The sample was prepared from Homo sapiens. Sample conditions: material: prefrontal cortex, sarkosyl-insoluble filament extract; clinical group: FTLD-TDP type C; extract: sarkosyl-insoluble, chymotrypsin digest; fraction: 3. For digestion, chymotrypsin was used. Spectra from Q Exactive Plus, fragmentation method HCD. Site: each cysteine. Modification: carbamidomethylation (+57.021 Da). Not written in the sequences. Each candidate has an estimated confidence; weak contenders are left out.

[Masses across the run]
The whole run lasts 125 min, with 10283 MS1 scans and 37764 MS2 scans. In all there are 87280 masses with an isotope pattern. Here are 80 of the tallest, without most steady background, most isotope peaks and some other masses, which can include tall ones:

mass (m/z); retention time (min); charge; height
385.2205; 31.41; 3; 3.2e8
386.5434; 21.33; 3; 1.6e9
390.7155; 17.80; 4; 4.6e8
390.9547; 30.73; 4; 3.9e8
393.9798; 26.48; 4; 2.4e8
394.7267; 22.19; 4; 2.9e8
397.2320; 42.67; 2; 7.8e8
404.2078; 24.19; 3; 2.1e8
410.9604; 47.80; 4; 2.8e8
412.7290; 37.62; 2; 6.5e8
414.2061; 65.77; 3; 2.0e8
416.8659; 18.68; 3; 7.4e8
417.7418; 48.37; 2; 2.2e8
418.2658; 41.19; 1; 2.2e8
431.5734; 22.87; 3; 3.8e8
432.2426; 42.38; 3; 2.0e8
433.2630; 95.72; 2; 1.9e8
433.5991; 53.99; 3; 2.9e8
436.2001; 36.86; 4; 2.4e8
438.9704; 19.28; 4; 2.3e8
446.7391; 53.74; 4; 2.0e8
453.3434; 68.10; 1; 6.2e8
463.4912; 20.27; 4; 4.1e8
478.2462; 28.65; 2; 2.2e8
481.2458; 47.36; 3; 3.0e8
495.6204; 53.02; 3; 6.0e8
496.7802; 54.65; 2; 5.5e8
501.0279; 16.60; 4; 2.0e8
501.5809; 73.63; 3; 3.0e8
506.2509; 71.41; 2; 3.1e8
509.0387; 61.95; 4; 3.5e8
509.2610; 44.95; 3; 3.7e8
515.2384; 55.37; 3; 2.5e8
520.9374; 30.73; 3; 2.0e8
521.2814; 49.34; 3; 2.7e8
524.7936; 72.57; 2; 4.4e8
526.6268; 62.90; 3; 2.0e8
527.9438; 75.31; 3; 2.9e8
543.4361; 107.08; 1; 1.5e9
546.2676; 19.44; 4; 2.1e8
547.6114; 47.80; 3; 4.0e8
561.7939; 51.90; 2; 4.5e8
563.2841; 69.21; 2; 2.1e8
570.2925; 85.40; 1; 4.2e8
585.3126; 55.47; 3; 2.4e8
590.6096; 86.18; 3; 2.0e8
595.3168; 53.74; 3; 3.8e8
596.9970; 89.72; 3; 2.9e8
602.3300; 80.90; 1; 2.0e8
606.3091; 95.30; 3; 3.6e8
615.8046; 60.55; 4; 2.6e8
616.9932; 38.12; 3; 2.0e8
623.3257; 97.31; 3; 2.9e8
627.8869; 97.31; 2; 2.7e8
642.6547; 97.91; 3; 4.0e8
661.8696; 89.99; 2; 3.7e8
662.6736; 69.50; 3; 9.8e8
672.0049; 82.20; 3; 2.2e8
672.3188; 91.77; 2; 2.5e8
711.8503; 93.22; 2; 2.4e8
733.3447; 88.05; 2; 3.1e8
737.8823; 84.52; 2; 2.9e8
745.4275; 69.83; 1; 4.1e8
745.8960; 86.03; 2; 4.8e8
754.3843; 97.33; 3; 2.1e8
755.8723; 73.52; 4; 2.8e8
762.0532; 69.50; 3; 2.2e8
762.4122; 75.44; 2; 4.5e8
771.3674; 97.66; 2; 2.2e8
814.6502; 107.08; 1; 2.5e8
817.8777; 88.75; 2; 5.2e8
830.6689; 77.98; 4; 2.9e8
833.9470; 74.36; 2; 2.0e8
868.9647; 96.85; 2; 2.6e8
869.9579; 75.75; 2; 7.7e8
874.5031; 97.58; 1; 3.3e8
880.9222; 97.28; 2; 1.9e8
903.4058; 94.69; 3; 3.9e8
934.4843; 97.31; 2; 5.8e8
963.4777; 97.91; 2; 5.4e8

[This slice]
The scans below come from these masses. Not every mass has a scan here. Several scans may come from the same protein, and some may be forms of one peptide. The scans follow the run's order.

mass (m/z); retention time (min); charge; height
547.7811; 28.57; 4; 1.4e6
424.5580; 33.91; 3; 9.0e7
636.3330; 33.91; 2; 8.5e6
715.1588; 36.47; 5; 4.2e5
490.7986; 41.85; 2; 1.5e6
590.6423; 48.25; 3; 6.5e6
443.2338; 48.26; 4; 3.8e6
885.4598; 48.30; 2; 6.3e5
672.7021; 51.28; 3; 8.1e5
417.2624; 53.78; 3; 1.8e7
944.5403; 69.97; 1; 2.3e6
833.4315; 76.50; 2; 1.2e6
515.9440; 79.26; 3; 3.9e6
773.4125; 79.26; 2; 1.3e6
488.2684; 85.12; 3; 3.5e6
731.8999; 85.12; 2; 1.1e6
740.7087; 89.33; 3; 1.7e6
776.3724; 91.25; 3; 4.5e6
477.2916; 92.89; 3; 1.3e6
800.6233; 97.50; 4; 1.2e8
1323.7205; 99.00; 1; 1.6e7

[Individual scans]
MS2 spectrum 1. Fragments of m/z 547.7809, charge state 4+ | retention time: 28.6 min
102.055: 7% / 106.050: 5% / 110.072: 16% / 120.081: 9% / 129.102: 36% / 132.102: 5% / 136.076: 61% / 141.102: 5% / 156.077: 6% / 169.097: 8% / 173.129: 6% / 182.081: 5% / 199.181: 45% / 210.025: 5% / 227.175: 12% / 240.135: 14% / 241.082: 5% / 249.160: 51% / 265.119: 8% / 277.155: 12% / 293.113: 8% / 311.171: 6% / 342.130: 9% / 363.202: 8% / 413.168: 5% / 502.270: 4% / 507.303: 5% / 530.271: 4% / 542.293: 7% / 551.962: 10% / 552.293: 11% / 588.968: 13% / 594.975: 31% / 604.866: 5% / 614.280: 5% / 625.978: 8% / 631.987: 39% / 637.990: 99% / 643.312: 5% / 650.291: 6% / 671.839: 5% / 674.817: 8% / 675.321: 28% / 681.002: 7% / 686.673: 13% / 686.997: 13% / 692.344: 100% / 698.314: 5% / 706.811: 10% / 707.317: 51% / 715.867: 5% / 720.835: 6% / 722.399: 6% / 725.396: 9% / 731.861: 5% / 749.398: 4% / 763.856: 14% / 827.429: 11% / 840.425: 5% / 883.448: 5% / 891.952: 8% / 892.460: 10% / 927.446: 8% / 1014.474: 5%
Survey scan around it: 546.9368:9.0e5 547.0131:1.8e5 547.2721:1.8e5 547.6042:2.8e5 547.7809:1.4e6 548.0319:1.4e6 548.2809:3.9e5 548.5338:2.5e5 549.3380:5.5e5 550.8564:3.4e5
Sequences that fit:
1) LYEEGVRKAQSSDSSKRTF	0.99
Assignments:
102.06 → imm. E
120.08 → imm. F
136.08 → imm. Y
249.16 → a2
265.12 → internal YE-CO
277.16 → b2
293.11 → internal YE
311.17 → y5-NH3(2+)
363.20 → y6(2+)
551.96 → y15(3+)
552.29 → y15(3+)+i
594.98 → y16(3+)
637.99 → y17(3+)
692.34 → y18(3+)
725.40 → y6
749.40 → y13(2+)
827.43 → y15(2+)
840.43 → y7
883.45 → b16(2+)
891.95 → y16(2+)
892.46 → y16(2+)+i
927.45 → y8
1014.47 → y9

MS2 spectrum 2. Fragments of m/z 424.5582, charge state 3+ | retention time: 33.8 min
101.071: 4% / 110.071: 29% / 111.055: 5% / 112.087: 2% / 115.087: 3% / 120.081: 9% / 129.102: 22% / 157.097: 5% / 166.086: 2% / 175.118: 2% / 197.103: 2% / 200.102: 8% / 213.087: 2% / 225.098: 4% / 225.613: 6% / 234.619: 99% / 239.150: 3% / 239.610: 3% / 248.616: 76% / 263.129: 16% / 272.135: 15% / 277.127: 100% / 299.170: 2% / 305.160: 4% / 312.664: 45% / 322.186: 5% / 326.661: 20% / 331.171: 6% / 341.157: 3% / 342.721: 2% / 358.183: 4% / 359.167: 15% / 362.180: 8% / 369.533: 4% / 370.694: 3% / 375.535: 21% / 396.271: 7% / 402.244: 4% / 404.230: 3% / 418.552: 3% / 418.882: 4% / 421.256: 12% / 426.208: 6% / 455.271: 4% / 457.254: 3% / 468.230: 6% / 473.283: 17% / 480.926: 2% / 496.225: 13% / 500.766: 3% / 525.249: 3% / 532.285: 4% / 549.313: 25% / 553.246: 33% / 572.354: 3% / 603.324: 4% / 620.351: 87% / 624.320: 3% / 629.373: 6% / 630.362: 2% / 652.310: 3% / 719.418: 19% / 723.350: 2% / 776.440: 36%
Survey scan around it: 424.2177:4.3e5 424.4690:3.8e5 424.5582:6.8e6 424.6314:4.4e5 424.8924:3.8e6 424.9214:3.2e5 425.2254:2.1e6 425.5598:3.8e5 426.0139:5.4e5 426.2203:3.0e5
Sequences that fit:
1) RDSHGVAQVRF	0.99
Assignments:
101.07 → imm. Q
110.07 → imm. H
112.09 → imm. R-NH3
120.08 → imm. F
129.10 → internal GV-CO
157.10 → internal GV
166.09 → y1
197.10 → internal SH-CO
200.10 → internal AQ
225.10 → internal SH
239.61 → b4-H2O(2+)
248.62 → b4(2+)
272.14 → b2
277.13 → b5(2+)
299.17 → internal VAQ
305.16 → y2-NH3
322.19 → y2
326.66 → b6(2+)
331.17 → a3
341.16 → b3-H2O
359.17 → b3
362.18 → b7(2+)
404.23 → y3-NH3
418.55 → prec-H2O(3+)
418.88 → prec-NH3(3+)
421.26 → y3
426.21 → b8(2+)
455.27 → internal AQVR
457.25 → y8(2+)
468.23 → a4
496.23 → b4
500.77 → y9(2+)
525.25 → a5
532.29 → y4-NH3
549.31 → y4
553.25 → b5
603.32 → y5-NH3
620.35 → y5
624.32 → a6
652.31 → b6
719.42 → y6
723.35 → b7
776.44 → y7

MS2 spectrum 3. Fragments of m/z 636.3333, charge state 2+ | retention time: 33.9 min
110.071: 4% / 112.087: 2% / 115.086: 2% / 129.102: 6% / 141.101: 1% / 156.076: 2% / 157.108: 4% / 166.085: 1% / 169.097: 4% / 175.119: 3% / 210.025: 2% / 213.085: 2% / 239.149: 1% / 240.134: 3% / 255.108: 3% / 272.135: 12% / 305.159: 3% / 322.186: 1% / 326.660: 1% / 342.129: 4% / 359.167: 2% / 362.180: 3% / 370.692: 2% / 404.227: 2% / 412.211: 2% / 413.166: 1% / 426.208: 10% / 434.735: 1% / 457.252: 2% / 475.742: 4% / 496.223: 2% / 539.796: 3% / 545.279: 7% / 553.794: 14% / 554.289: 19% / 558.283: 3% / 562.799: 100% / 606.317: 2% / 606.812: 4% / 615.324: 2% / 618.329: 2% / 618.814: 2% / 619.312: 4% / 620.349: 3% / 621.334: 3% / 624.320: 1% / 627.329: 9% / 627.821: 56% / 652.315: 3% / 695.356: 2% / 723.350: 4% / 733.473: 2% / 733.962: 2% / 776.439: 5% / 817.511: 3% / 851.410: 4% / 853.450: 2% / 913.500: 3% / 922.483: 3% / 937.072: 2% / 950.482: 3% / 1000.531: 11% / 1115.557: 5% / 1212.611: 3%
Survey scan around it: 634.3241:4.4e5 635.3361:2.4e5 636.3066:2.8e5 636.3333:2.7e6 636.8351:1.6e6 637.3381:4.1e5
Same neutral mass as scan 2, at another charge and at about the same time. Recurring here: that scan's b7, b7(2+), b8(2+), y1, y2, y5, y7 and y8(2+).
Sequences that fit:
1) RDSHGVAQVRF	0.99
Assignments:
110.07 → imm. H
112.09 → imm. R-NH3
166.09 → y1
255.11 → b2-NH3
272.14 → b2
305.16 → y2-NH3
322.19 → y2
326.66 → b6(2+)
359.17 → b3
362.18 → b7(2+)
404.23 → y3-NH3
426.21 → b8(2+)
457.25 → y8(2+)
475.74 → b9(2+)
496.22 → b4
545.28 → b10-NH3(2+)
553.79 → b10(2+)
558.28 → y10(2+)
620.35 → y5
624.32 → a6
627.33 → prec-H2O(2+)
627.82 → prec-NH3(2+)
652.32 → b6
695.36 → a7
723.35 → b7
776.44 → y7
851.41 → b8
913.50 → y8
922.48 → a9
950.48 → b9
1000.53 → y9
1115.56 → y10

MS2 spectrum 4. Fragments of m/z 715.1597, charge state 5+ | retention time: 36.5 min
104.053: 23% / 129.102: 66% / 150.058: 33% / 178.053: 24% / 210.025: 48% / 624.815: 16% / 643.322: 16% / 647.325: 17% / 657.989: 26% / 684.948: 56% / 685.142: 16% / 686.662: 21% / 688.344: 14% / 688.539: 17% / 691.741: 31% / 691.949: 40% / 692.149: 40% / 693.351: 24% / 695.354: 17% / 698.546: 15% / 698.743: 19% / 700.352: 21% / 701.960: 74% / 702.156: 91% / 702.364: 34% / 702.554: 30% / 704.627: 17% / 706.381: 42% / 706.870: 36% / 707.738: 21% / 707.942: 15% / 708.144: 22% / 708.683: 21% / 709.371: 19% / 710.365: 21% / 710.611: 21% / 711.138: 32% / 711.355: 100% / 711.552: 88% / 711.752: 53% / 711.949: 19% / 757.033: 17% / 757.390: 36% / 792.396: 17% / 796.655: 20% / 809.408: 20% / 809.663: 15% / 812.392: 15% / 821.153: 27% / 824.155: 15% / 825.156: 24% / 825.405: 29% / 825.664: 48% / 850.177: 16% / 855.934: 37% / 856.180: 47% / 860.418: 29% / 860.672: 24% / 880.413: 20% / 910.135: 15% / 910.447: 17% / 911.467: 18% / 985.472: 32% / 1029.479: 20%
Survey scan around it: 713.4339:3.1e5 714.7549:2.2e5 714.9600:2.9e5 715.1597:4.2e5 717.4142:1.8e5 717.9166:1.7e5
Sequences that fit: none found

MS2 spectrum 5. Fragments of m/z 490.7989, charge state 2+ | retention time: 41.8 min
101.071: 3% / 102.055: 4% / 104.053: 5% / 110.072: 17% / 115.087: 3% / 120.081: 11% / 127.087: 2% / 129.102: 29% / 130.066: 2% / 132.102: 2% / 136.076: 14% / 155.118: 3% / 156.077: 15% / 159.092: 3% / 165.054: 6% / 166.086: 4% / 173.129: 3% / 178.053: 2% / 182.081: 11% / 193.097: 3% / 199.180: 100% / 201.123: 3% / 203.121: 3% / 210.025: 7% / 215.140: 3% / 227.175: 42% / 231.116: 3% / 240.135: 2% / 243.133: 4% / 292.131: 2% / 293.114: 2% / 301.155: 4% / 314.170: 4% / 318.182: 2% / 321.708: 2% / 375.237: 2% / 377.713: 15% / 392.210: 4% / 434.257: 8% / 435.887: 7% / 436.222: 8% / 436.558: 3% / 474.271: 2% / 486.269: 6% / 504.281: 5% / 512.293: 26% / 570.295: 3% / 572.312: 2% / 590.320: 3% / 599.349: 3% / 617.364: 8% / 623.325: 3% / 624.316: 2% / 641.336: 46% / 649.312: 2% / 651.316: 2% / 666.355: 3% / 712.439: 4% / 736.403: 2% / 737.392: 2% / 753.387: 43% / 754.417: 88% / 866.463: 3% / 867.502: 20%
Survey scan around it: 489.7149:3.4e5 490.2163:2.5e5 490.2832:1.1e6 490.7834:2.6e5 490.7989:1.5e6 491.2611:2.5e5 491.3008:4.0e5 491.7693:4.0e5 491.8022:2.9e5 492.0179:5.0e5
Sequences that fit:
1) ILIESRIH	0.95
Assignments:
102.06 → imm. E
110.07 → imm. H
156.08 → y1
199.18 → a2
215.14 → internal IE-CO
227.18 → b2
243.13 → internal IE
377.71 → y6(2+)
434.26 → y7(2+)
486.27 → internal IESR
512.29 → y4
623.33 → y5-H2O
624.32 → y5-NH3
641.34 → y5
712.44 → b6
736.40 → y6-H2O
737.39 → y6-NH3
754.42 → y6
867.50 → y7

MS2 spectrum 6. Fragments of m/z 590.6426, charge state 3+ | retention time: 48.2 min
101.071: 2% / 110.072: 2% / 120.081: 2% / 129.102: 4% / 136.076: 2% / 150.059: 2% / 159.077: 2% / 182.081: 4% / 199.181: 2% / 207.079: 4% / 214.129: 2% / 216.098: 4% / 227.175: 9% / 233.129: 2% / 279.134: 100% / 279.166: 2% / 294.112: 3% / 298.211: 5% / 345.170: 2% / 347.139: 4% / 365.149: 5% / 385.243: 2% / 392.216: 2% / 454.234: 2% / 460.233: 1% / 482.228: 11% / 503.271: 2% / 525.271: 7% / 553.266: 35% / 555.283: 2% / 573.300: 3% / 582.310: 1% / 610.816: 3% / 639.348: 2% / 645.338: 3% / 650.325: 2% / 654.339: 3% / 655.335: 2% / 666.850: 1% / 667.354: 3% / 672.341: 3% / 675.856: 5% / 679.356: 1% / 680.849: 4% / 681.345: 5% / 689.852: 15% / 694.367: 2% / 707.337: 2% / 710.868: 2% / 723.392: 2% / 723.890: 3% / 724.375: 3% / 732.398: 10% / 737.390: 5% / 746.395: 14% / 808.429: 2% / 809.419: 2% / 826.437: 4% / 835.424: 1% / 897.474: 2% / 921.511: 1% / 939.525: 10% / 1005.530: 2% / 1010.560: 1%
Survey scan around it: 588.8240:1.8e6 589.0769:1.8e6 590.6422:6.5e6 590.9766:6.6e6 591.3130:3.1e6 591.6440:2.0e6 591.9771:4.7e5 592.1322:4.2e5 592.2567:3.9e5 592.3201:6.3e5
Sequences that fit:
1) GRMHAPGKGLSQSALPY	0.99
Assignments:
101.07 → imm. Q
110.07 → imm. H
136.08 → imm. Y
159.08 → internal SA
182.08 → y1
214.13 → b2
216.10 → internal SQ
279.13 → y2
345.17 → b3
392.22 → y3
454.23 → a4
482.23 → b4
503.27 → b10(2+)
525.27 → a5
553.27 → b5
610.82 → b12(2+)
645.34 → b13-H2O(2+)
650.33 → b6
654.34 → b13(2+)
680.85 → b14-H2O(2+)
681.35 → b14-NH3(2+)
689.85 → b14(2+)
707.34 → b7
737.39 → b15-H2O(2+)
746.40 → b15(2+)
835.42 → b8
1005.53 → b10

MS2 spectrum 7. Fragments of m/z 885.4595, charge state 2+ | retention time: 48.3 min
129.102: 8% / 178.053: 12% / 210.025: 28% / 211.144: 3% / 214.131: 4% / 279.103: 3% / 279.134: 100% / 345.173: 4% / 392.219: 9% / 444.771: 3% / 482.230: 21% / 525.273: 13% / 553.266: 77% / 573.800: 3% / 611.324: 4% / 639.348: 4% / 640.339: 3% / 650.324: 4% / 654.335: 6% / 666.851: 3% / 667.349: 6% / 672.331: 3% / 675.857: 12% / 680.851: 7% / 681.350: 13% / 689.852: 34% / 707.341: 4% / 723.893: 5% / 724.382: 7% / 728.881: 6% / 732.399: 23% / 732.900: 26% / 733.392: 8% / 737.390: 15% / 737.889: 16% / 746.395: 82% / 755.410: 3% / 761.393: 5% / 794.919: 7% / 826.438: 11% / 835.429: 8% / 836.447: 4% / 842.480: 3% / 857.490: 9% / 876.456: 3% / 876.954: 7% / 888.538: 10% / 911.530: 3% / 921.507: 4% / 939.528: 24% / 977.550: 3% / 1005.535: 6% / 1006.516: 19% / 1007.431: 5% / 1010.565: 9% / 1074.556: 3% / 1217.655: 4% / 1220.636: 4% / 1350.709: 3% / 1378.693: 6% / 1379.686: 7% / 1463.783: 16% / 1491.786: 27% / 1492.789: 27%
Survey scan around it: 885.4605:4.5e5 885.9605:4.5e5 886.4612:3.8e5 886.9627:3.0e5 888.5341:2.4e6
The same neutral mass as scan 6, at another charge and at about the same time. Recurring here: scan 6's b7, b8, b10, b13(2+), b14(2+), b15(2+), y2 and y3.
Sequences that fit:
1) GRMHAPGKGLSQSALPY	0.99
Assignments:
211.14 → internal LP
214.13 → b2
279.13 → y2
345.17 → b3
392.22 → y3
482.23 → b4
525.27 → a5
553.27 → b5
650.32 → b6
654.34 → b13(2+)
680.85 → b14-H2O(2+)
681.35 → b14-NH3(2+)
689.85 → b14(2+)
707.34 → b7
737.39 → b15-H2O(2+)
737.89 → b15-NH3(2+)
746.40 → b15(2+)
794.92 → b16(2+)
835.43 → b8
876.46 → prec-H2O(2+)
876.95 → prec-NH3(2+)
977.55 → a10
1005.54 → b10
1074.56 → b11-H2O
1217.66 → y12
1220.64 → b12
1350.71 → a14
1378.69 → b14
1379.69 → b14+i
1463.78 → a15
1491.79 → b15
1492.79 → b15+i

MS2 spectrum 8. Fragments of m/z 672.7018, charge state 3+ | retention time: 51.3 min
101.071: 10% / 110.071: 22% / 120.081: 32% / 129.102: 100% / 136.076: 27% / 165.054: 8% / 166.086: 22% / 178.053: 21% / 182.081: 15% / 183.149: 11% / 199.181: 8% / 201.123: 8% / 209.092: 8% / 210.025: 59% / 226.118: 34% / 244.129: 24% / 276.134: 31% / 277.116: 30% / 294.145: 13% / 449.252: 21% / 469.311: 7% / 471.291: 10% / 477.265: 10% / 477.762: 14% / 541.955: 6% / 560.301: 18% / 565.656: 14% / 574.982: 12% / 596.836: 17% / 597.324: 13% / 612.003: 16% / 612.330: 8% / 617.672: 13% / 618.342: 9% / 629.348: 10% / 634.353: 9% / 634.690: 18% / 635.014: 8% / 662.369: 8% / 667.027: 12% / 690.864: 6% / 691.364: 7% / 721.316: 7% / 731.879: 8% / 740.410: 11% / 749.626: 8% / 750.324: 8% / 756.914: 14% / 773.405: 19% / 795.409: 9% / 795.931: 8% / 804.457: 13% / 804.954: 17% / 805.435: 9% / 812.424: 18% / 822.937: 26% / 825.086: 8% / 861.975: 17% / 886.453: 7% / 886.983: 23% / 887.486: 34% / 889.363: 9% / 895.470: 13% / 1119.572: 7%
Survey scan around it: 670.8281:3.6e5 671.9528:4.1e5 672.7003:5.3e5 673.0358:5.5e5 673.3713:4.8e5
Sequences that fit:
1) DKKVSAQEVRKENPLQF	0.99
Assignments:
101.07 → imm. Q
120.08 → imm. F
166.09 → y1
226.12 → b2-H2O
244.13 → b2
276.13 → y2-H2O
277.12 → y2-NH3
294.15 → y2
471.29 → b4
612.33 → b6-NH3
634.35 → y16(3+)
634.69 → y16(3+)+i
667.03 → prec-NH3(3+)
756.91 → b13(2+)
773.41 → y13(2+)
805.44 → b14(2+)
822.94 → y14(2+)
861.98 → b15(2+)
886.45 → b8
886.98 → y15(2+)
887.49 → y15(2+)+i

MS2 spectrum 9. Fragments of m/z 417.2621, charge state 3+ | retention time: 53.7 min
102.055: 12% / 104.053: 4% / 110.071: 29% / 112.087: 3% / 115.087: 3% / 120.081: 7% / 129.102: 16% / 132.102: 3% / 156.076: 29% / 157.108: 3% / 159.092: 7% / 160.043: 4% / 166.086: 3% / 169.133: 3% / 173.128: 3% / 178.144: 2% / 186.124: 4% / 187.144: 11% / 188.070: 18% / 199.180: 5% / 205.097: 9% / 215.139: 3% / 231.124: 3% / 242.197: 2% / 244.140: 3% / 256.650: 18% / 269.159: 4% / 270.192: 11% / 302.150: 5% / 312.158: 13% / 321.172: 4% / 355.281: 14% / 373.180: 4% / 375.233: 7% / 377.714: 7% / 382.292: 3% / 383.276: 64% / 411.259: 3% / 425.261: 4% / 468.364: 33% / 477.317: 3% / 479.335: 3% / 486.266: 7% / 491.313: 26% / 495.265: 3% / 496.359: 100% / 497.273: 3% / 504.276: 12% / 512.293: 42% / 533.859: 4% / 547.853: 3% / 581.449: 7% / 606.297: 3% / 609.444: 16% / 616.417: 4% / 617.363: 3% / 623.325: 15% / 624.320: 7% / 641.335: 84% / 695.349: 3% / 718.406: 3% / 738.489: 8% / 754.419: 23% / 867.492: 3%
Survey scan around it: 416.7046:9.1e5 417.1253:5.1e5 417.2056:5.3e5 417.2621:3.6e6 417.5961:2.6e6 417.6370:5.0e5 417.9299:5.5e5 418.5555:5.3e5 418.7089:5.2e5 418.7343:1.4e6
Compared with scan 5, this peptide measures about 269.18 Da heavier. The peaks in common include scan 5's y1, y4, y5, y6 and y6(2+). Shifted by that mass: that scan's b2 to 496.36 (b4 here).
Sequences that fit:
1) RLILIESRIH	0.99
Assignments:
102.06 → imm. E
110.07 → imm. H
112.09 → imm. R-NH3
156.08 → y1
242.20 → a2
244.14 → internal SR
256.65 → y4(2+)
269.16 → y2
270.19 → b2
321.17 → y5(2+)
355.28 → a3
373.18 → internal ESR
377.71 → y6(2+)
383.28 → b3
411.26 → prec-H2O(3+)
425.26 → y3
468.36 → a4
479.34 → b4-NH3
486.27 → internal IESR
491.31 → b8(2+)
495.27 → y4-NH3
496.36 → b4
512.29 → y4
547.85 → b9(2+)
581.45 → a5
609.44 → b5
623.33 → y5-H2O
641.34 → y5
738.49 → b6
754.42 → y6

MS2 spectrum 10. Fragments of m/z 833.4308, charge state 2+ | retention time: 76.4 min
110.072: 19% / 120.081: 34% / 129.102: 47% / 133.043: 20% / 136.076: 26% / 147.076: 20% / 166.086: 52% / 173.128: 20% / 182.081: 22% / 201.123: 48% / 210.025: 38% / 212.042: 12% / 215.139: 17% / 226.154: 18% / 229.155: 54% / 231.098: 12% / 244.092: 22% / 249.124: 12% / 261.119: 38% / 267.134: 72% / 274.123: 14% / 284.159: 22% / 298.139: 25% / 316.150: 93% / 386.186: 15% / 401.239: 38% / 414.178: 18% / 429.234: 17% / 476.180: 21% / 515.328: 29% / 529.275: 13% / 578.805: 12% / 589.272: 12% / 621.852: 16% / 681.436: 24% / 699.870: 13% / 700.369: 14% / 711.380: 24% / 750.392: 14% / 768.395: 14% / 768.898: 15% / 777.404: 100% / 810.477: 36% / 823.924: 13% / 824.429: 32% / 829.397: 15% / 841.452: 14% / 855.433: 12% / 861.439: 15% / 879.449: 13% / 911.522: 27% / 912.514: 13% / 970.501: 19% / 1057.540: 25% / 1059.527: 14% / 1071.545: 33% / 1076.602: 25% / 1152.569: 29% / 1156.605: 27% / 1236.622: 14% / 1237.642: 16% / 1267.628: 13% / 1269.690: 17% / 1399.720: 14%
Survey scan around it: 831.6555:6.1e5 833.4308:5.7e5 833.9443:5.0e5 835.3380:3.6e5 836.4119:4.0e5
Sequences that fit:
1) ISDICPKKDVLETF as its M+1 isotope	0.99
Assignments:
120.08 → imm. F
133.04 → imm. C(cam)
166.09 → y1
173.13 → a2
201.12 → b2
249.12 → y2-H2O
267.13 → y2
298.14 → b3-H2O
316.15 → b3
386.19 → internal CPK
401.24 → a4
429.23 → b4
476.18 → internal SDIC
529.28 → b9(2+)
578.81 → b10(2+)
589.27 → b5
699.87 → b12(2+)
700.37 → b12(2+)+i
750.39 → b13(2+)
823.92 → prec-H2O(2+)
824.43 → prec-H2O(2+)+i
1057.54 → b9
1076.60 → y9
1156.61 → b10
1236.62 → y10
1269.69 → b11

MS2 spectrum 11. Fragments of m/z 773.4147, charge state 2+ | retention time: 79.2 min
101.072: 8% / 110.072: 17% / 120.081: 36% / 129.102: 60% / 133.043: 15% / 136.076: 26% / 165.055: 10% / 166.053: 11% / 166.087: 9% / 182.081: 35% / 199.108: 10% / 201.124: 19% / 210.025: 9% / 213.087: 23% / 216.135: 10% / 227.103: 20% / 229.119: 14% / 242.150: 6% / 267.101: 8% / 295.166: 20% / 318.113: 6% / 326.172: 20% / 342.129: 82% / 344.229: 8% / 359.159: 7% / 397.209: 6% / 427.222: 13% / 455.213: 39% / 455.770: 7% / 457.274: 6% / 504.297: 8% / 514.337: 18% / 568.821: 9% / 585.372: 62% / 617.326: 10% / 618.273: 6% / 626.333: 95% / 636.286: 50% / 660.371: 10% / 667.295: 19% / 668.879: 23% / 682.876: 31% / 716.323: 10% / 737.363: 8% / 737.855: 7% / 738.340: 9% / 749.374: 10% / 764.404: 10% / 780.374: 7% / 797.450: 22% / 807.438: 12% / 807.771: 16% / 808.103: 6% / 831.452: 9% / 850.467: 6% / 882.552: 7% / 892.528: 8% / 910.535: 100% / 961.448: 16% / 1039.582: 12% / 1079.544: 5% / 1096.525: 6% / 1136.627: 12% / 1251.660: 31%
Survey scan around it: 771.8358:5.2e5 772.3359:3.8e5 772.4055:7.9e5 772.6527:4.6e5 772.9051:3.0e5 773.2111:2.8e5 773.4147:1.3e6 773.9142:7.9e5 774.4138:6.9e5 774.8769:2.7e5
Sequences that fit:
1) KSKGLAPDLPEDLY	0.99
Assignments:
136.08 → imm. Y
182.08 → y1
199.11 → b2-NH3
201.12 → internal DL-CO
213.09 → internal PD
216.14 → b2
227.10 → internal PE
229.12 → internal DL
242.15 → internal GLA
295.17 → y2
326.17 → internal PDL
342.13 → internal PED
344.23 → b3
397.21 → internal LAPD
455.21 → internal DLPE
455.77 → b9(2+)
504.30 → b10(2+)
514.34 → b5
568.82 → b11(2+)
585.37 → b6
617.33 → b12-H2O(2+)
618.27 → y5-H2O
626.33 → b12(2+)
636.29 → y5
667.30 → internal PDLPED
682.88 → b13(2+)
749.37 → y6
764.40 → prec-H2O(2+)
797.45 → b8
892.53 → b9-H2O
910.54 → b9
961.45 → y8
1136.63 → b11
1251.66 → b12

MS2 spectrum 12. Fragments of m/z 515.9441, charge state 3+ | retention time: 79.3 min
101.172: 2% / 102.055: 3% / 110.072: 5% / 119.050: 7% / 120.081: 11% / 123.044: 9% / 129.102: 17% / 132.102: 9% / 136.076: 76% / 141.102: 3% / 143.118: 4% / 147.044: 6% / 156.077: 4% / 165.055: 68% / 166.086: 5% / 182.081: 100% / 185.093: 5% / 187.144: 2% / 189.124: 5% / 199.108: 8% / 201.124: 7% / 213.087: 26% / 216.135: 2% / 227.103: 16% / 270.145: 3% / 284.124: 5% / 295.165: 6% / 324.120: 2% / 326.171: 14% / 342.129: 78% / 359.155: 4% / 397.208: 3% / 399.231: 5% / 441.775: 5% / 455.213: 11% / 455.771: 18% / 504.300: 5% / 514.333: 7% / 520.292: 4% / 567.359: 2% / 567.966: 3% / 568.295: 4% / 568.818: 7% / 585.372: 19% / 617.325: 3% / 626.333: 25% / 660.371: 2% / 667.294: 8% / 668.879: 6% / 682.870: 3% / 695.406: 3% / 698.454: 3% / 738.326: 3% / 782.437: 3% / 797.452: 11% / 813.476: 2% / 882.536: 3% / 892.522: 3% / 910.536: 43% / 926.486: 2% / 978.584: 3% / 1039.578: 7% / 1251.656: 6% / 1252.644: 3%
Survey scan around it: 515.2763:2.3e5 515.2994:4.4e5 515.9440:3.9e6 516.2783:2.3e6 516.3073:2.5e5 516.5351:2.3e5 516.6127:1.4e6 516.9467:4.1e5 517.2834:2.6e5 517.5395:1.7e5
The same neutral mass as scan 11, at another charge and at about the same time. Recurring here: that scan's b9(2+), b10(2+), b11(2+), b12, b12(2+), b13(2+), y1 and y2.
Sequences that fit:
1) KSKGLAPDLPEDLY	0.99
Assignments:
102.06 → imm. E
136.08 → imm. Y
182.08 → y1
185.09 → internal PD-CO
199.11 → b2-NH3
213.09 → internal PD
216.14 → b2
227.10 → internal PE
284.12 → internal APD
295.17 → y2
324.12 → internal PED-H2O
326.17 → internal PDL
342.13 → internal PED
397.21 → internal LAPD
399.23 → b8(2+)
455.21 → internal DLPE
455.77 → b9(2+)
504.30 → b10(2+)
514.33 → b5
567.36 → b6-H2O
568.82 → b11(2+)
585.37 → b6
617.33 → b12-H2O(2+)
626.33 → b12(2+)
667.29 → internal PDLPED
682.87 → b13(2+)
797.45 → b8
882.54 → a9
892.52 → b9-H2O
910.54 → b9
1251.66 → b12

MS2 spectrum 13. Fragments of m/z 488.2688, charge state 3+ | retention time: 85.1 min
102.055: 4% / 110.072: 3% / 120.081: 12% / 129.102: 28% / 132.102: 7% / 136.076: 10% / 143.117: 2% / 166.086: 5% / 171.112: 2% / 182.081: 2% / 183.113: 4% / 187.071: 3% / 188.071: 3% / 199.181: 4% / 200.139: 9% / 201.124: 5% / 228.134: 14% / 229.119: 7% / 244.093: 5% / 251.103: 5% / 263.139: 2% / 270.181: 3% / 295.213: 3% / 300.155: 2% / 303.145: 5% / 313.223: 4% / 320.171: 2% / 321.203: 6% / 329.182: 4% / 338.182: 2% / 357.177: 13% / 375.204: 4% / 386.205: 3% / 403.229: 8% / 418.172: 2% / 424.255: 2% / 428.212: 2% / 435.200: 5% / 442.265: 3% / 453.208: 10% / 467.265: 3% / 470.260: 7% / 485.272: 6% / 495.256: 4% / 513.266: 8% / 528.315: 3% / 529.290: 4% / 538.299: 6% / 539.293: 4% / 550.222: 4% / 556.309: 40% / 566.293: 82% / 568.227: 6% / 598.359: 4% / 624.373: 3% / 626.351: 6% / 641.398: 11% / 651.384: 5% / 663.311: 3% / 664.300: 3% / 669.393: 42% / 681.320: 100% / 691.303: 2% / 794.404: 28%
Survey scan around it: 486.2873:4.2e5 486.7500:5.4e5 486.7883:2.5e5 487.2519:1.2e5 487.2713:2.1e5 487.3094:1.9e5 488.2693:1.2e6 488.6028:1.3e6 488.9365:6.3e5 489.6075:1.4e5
Sequences that fit:
1) AKLGGEILDYRDL	0.99
Assignments:
102.06 → imm. E
132.10 → y1
136.08 → imm. Y
143.12 → internal LG-CO
171.11 → internal LG
183.11 → b2-NH3
187.07 → internal GE
200.14 → b2
228.13 → internal LGG
229.12 → y2-H2O
244.09 → internal GGE
295.21 → b3-H2O
300.16 → internal GEI
313.22 → b3
320.17 → internal YR
357.18 → internal LGGE
386.21 → y3-NH3
403.23 → y3
435.20 → internal DYR
528.32 → a6
538.30 → b6-H2O
550.22 → internal DYRD
556.31 → b6
566.29 → y4
641.40 → a7
651.38 → b7-H2O
663.31 → y5-H2O
669.39 → b7
681.32 → y5
794.40 → y6

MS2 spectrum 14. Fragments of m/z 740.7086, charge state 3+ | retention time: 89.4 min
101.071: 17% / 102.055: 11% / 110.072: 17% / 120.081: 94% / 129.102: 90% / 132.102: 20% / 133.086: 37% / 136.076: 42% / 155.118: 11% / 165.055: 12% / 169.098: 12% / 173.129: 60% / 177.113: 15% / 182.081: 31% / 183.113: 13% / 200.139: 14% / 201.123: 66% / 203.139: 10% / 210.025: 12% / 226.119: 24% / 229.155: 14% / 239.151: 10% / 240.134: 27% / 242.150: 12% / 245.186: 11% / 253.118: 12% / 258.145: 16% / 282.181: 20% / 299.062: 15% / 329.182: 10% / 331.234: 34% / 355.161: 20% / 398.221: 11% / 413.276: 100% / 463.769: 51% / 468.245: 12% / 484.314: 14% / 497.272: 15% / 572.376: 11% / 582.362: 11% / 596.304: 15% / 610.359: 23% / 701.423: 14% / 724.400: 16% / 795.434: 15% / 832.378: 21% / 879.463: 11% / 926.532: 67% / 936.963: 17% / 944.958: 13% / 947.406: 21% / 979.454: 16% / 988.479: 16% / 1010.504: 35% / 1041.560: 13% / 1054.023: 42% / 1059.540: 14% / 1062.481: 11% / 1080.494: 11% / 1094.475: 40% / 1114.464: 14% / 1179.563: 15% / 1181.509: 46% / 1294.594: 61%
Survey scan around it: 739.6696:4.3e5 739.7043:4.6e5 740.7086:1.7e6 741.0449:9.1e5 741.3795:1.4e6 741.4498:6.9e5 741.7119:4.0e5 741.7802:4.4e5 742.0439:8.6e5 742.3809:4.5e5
Sequences that fit:
1) ISFDTDRSGTVDPQELQKAL	0.99
Assignments:
101.07 → imm. Q
102.06 → imm. E
120.08 → imm. F
132.10 → y1
173.13 → a2
183.11 → b2-H2O
200.14 → internal KA
201.12 → b2
203.14 → y2
226.12 → internal PQ
240.13 → internal GTV-H2O
242.15 → internal LQ
258.15 → internal GTV
331.23 → y3
355.16 → internal PQE
463.77 → y8(2+)
468.25 → internal PQEL
572.38 → y5
596.30 → internal PQELQ
701.42 → y6
724.40 → internal PQELQK
879.46 → y16(2+)
926.53 → y8
936.96 → y17(2+)
979.45 → b9
1010.50 → y18(2+)
1041.56 → y9
1054.02 → y19(2+)
1062.48 → b10-H2O
1080.49 → b10
1179.56 → b11
1294.59 → b12

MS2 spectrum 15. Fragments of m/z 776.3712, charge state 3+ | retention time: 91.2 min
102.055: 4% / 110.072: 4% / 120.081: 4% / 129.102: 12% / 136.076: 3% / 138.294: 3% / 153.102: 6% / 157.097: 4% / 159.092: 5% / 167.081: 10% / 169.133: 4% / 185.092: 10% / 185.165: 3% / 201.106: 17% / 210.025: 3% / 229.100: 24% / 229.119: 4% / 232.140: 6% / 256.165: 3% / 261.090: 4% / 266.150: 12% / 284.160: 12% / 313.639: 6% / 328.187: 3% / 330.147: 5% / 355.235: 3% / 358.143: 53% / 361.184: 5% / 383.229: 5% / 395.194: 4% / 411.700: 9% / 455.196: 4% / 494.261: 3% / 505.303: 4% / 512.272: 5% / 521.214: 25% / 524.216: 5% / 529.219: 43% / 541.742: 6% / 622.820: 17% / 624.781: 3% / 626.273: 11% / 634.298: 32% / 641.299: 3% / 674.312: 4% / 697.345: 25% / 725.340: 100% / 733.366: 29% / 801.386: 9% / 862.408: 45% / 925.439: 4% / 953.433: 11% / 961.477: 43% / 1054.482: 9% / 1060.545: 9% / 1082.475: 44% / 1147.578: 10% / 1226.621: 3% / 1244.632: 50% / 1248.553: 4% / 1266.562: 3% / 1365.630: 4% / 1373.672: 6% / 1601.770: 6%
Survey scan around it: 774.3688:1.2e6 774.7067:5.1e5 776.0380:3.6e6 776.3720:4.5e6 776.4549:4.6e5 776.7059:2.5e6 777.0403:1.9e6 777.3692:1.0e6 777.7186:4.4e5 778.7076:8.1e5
Sequences that fit:
1) RCPDPVPMEPSVVEVICERG as its M+1 isotope	0.99
Assignments:
102.06 → imm. E
157.10 → internal PS-CO
167.08 → internal PS-H2O
185.09 → internal PS
201.11 → internal PM-CO
229.10 → internal PM
229.12 → internal VE
232.14 → y2
261.09 → internal ME
266.15 → internal PSV-H2O
284.16 → internal PSV
313.64 → b5(2+)
328.19 → internal VVE
358.14 → internal PME
361.18 → y3
383.23 → internal PSVV
411.70 → b7(2+)
455.20 → internal PMEP
512.27 → internal PSVVE
521.21 → y4
529.22 → b4
541.74 → b9(2+)
622.82 → y11(2+)
624.78 → b11-H2O(2+)
626.27 → b5
634.30 → y5
641.30 → internal PMEPSV
674.31 → b12-H2O(2+)
697.35 → a6
725.34 → b6
733.37 → y6
801.39 → y14(2+)
862.41 → y7
925.44 → a8
953.43 → b8
961.48 → y8
1054.48 → a9
1060.55 → y9
1082.48 → b9
1147.58 → y10
1226.62 → y11-H2O
1244.63 → y11
1248.55 → b11-H2O
1266.56 → b11
1365.63 → b12
1373.67 → y12
1601.77 → y14

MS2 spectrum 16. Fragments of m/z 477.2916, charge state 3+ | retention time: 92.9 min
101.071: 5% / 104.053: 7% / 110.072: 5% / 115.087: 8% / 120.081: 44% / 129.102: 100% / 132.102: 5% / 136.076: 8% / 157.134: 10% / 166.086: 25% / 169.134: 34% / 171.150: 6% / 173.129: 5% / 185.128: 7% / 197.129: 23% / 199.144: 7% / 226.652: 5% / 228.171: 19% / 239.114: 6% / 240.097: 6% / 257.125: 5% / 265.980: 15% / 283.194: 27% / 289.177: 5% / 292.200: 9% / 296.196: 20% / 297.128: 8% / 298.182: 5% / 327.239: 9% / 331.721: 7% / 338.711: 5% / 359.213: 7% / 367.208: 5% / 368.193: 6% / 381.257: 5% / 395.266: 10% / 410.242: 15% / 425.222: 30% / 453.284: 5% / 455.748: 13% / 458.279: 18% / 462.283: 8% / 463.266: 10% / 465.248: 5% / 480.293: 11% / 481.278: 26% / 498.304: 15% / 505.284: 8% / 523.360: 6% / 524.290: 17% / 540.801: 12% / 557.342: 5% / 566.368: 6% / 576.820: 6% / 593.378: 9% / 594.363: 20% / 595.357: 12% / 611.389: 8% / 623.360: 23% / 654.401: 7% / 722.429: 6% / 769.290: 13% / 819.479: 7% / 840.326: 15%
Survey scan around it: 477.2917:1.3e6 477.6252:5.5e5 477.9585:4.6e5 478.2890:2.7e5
Sequences that fit:
1) QQKIIPVVVKMF	0.99
Assignments:
101.07 → a1
104.05 → imm. M
120.08 → imm. F
166.09 → y1
239.11 → b2-H2O
240.10 → b2-NH3
257.13 → b2
296.20 → internal PVV
297.13 → y2
327.24 → internal VVK
359.21 → internal VKM
367.21 → b3-H2O
368.19 → b3-NH3
395.27 → internal PVVV
410.24 → y7(2+)
425.22 → y3
458.28 → internal VVKM
480.29 → b4-H2O
481.28 → b4-NH3
498.30 → b4
523.36 → internal PVVVK
524.29 → y4
593.38 → b5-H2O
594.36 → b5-NH3
611.39 → b5
623.36 → y5
654.40 → internal PVVVKM
722.43 → y6
819.48 → y7

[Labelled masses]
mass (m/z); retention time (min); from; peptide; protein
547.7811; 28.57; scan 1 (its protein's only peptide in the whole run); LYEEGVRKAQSSDSSKRTF; VPS51 (rests on one peptide)
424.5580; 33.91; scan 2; RDSHGVAQVRF; RPS13
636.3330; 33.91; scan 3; RDSHGVAQVRF; RPS13
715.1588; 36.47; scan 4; unknown; -
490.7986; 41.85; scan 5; ILIESRIH; RPS13
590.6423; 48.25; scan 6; GRMHAPGKGLSQSALPY; RPS13
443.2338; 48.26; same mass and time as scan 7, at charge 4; GRMHAPGKGLSQSALPY; RPS13
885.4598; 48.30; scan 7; GRMHAPGKGLSQSALPY; RPS13
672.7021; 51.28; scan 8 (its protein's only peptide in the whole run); DKKVSAQEVRKENPLQF; EZR (rests on one peptide)
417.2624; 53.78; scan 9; RLILIESRIH; RPS13
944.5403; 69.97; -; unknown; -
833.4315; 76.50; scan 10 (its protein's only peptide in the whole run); ISDICPKKDVLETF as its M+1 isotope; CD9 (rests on one peptide)
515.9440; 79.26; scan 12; KSKGLAPDLPEDLY; RPS13
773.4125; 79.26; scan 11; KSKGLAPDLPEDLY; RPS13
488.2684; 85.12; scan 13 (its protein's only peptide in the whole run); AKLGGEILDYRDL; ABLIM2 (rests on one peptide)
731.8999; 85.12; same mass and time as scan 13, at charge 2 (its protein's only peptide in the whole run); AKLGGEILDYRDL; ABLIM2 (rests on one peptide)
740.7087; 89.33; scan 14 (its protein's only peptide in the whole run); ISFDTDRSGTVDPQELQKAL; SRI (rests on one peptide)
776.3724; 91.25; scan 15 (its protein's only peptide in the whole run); RCPDPVPMEPSVVEVICERG as its M+1 isotope; VPS51 (rests on one peptide)
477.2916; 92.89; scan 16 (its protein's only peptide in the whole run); QQKIIPVVVKMF; SCYL1 (rests on one peptide)
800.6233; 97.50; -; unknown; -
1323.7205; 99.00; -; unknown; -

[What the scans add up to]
- Scans 1 and 15: 2 peptides of Vacuolar protein sorting-associated protein 51 homolog (VPS51, Q9UID3). These scans cover residues 630-648 and 763-782 of its 782 residues.
- Scans 2, 3, 5, 6, 7, 9, 11 and 12: 5 peptides of Small ribosomal subunit protein uS15 (RPS13, P62277). These scans cover residues 2-18, 55-65, 76-89 and 114-123 of its 151 residues.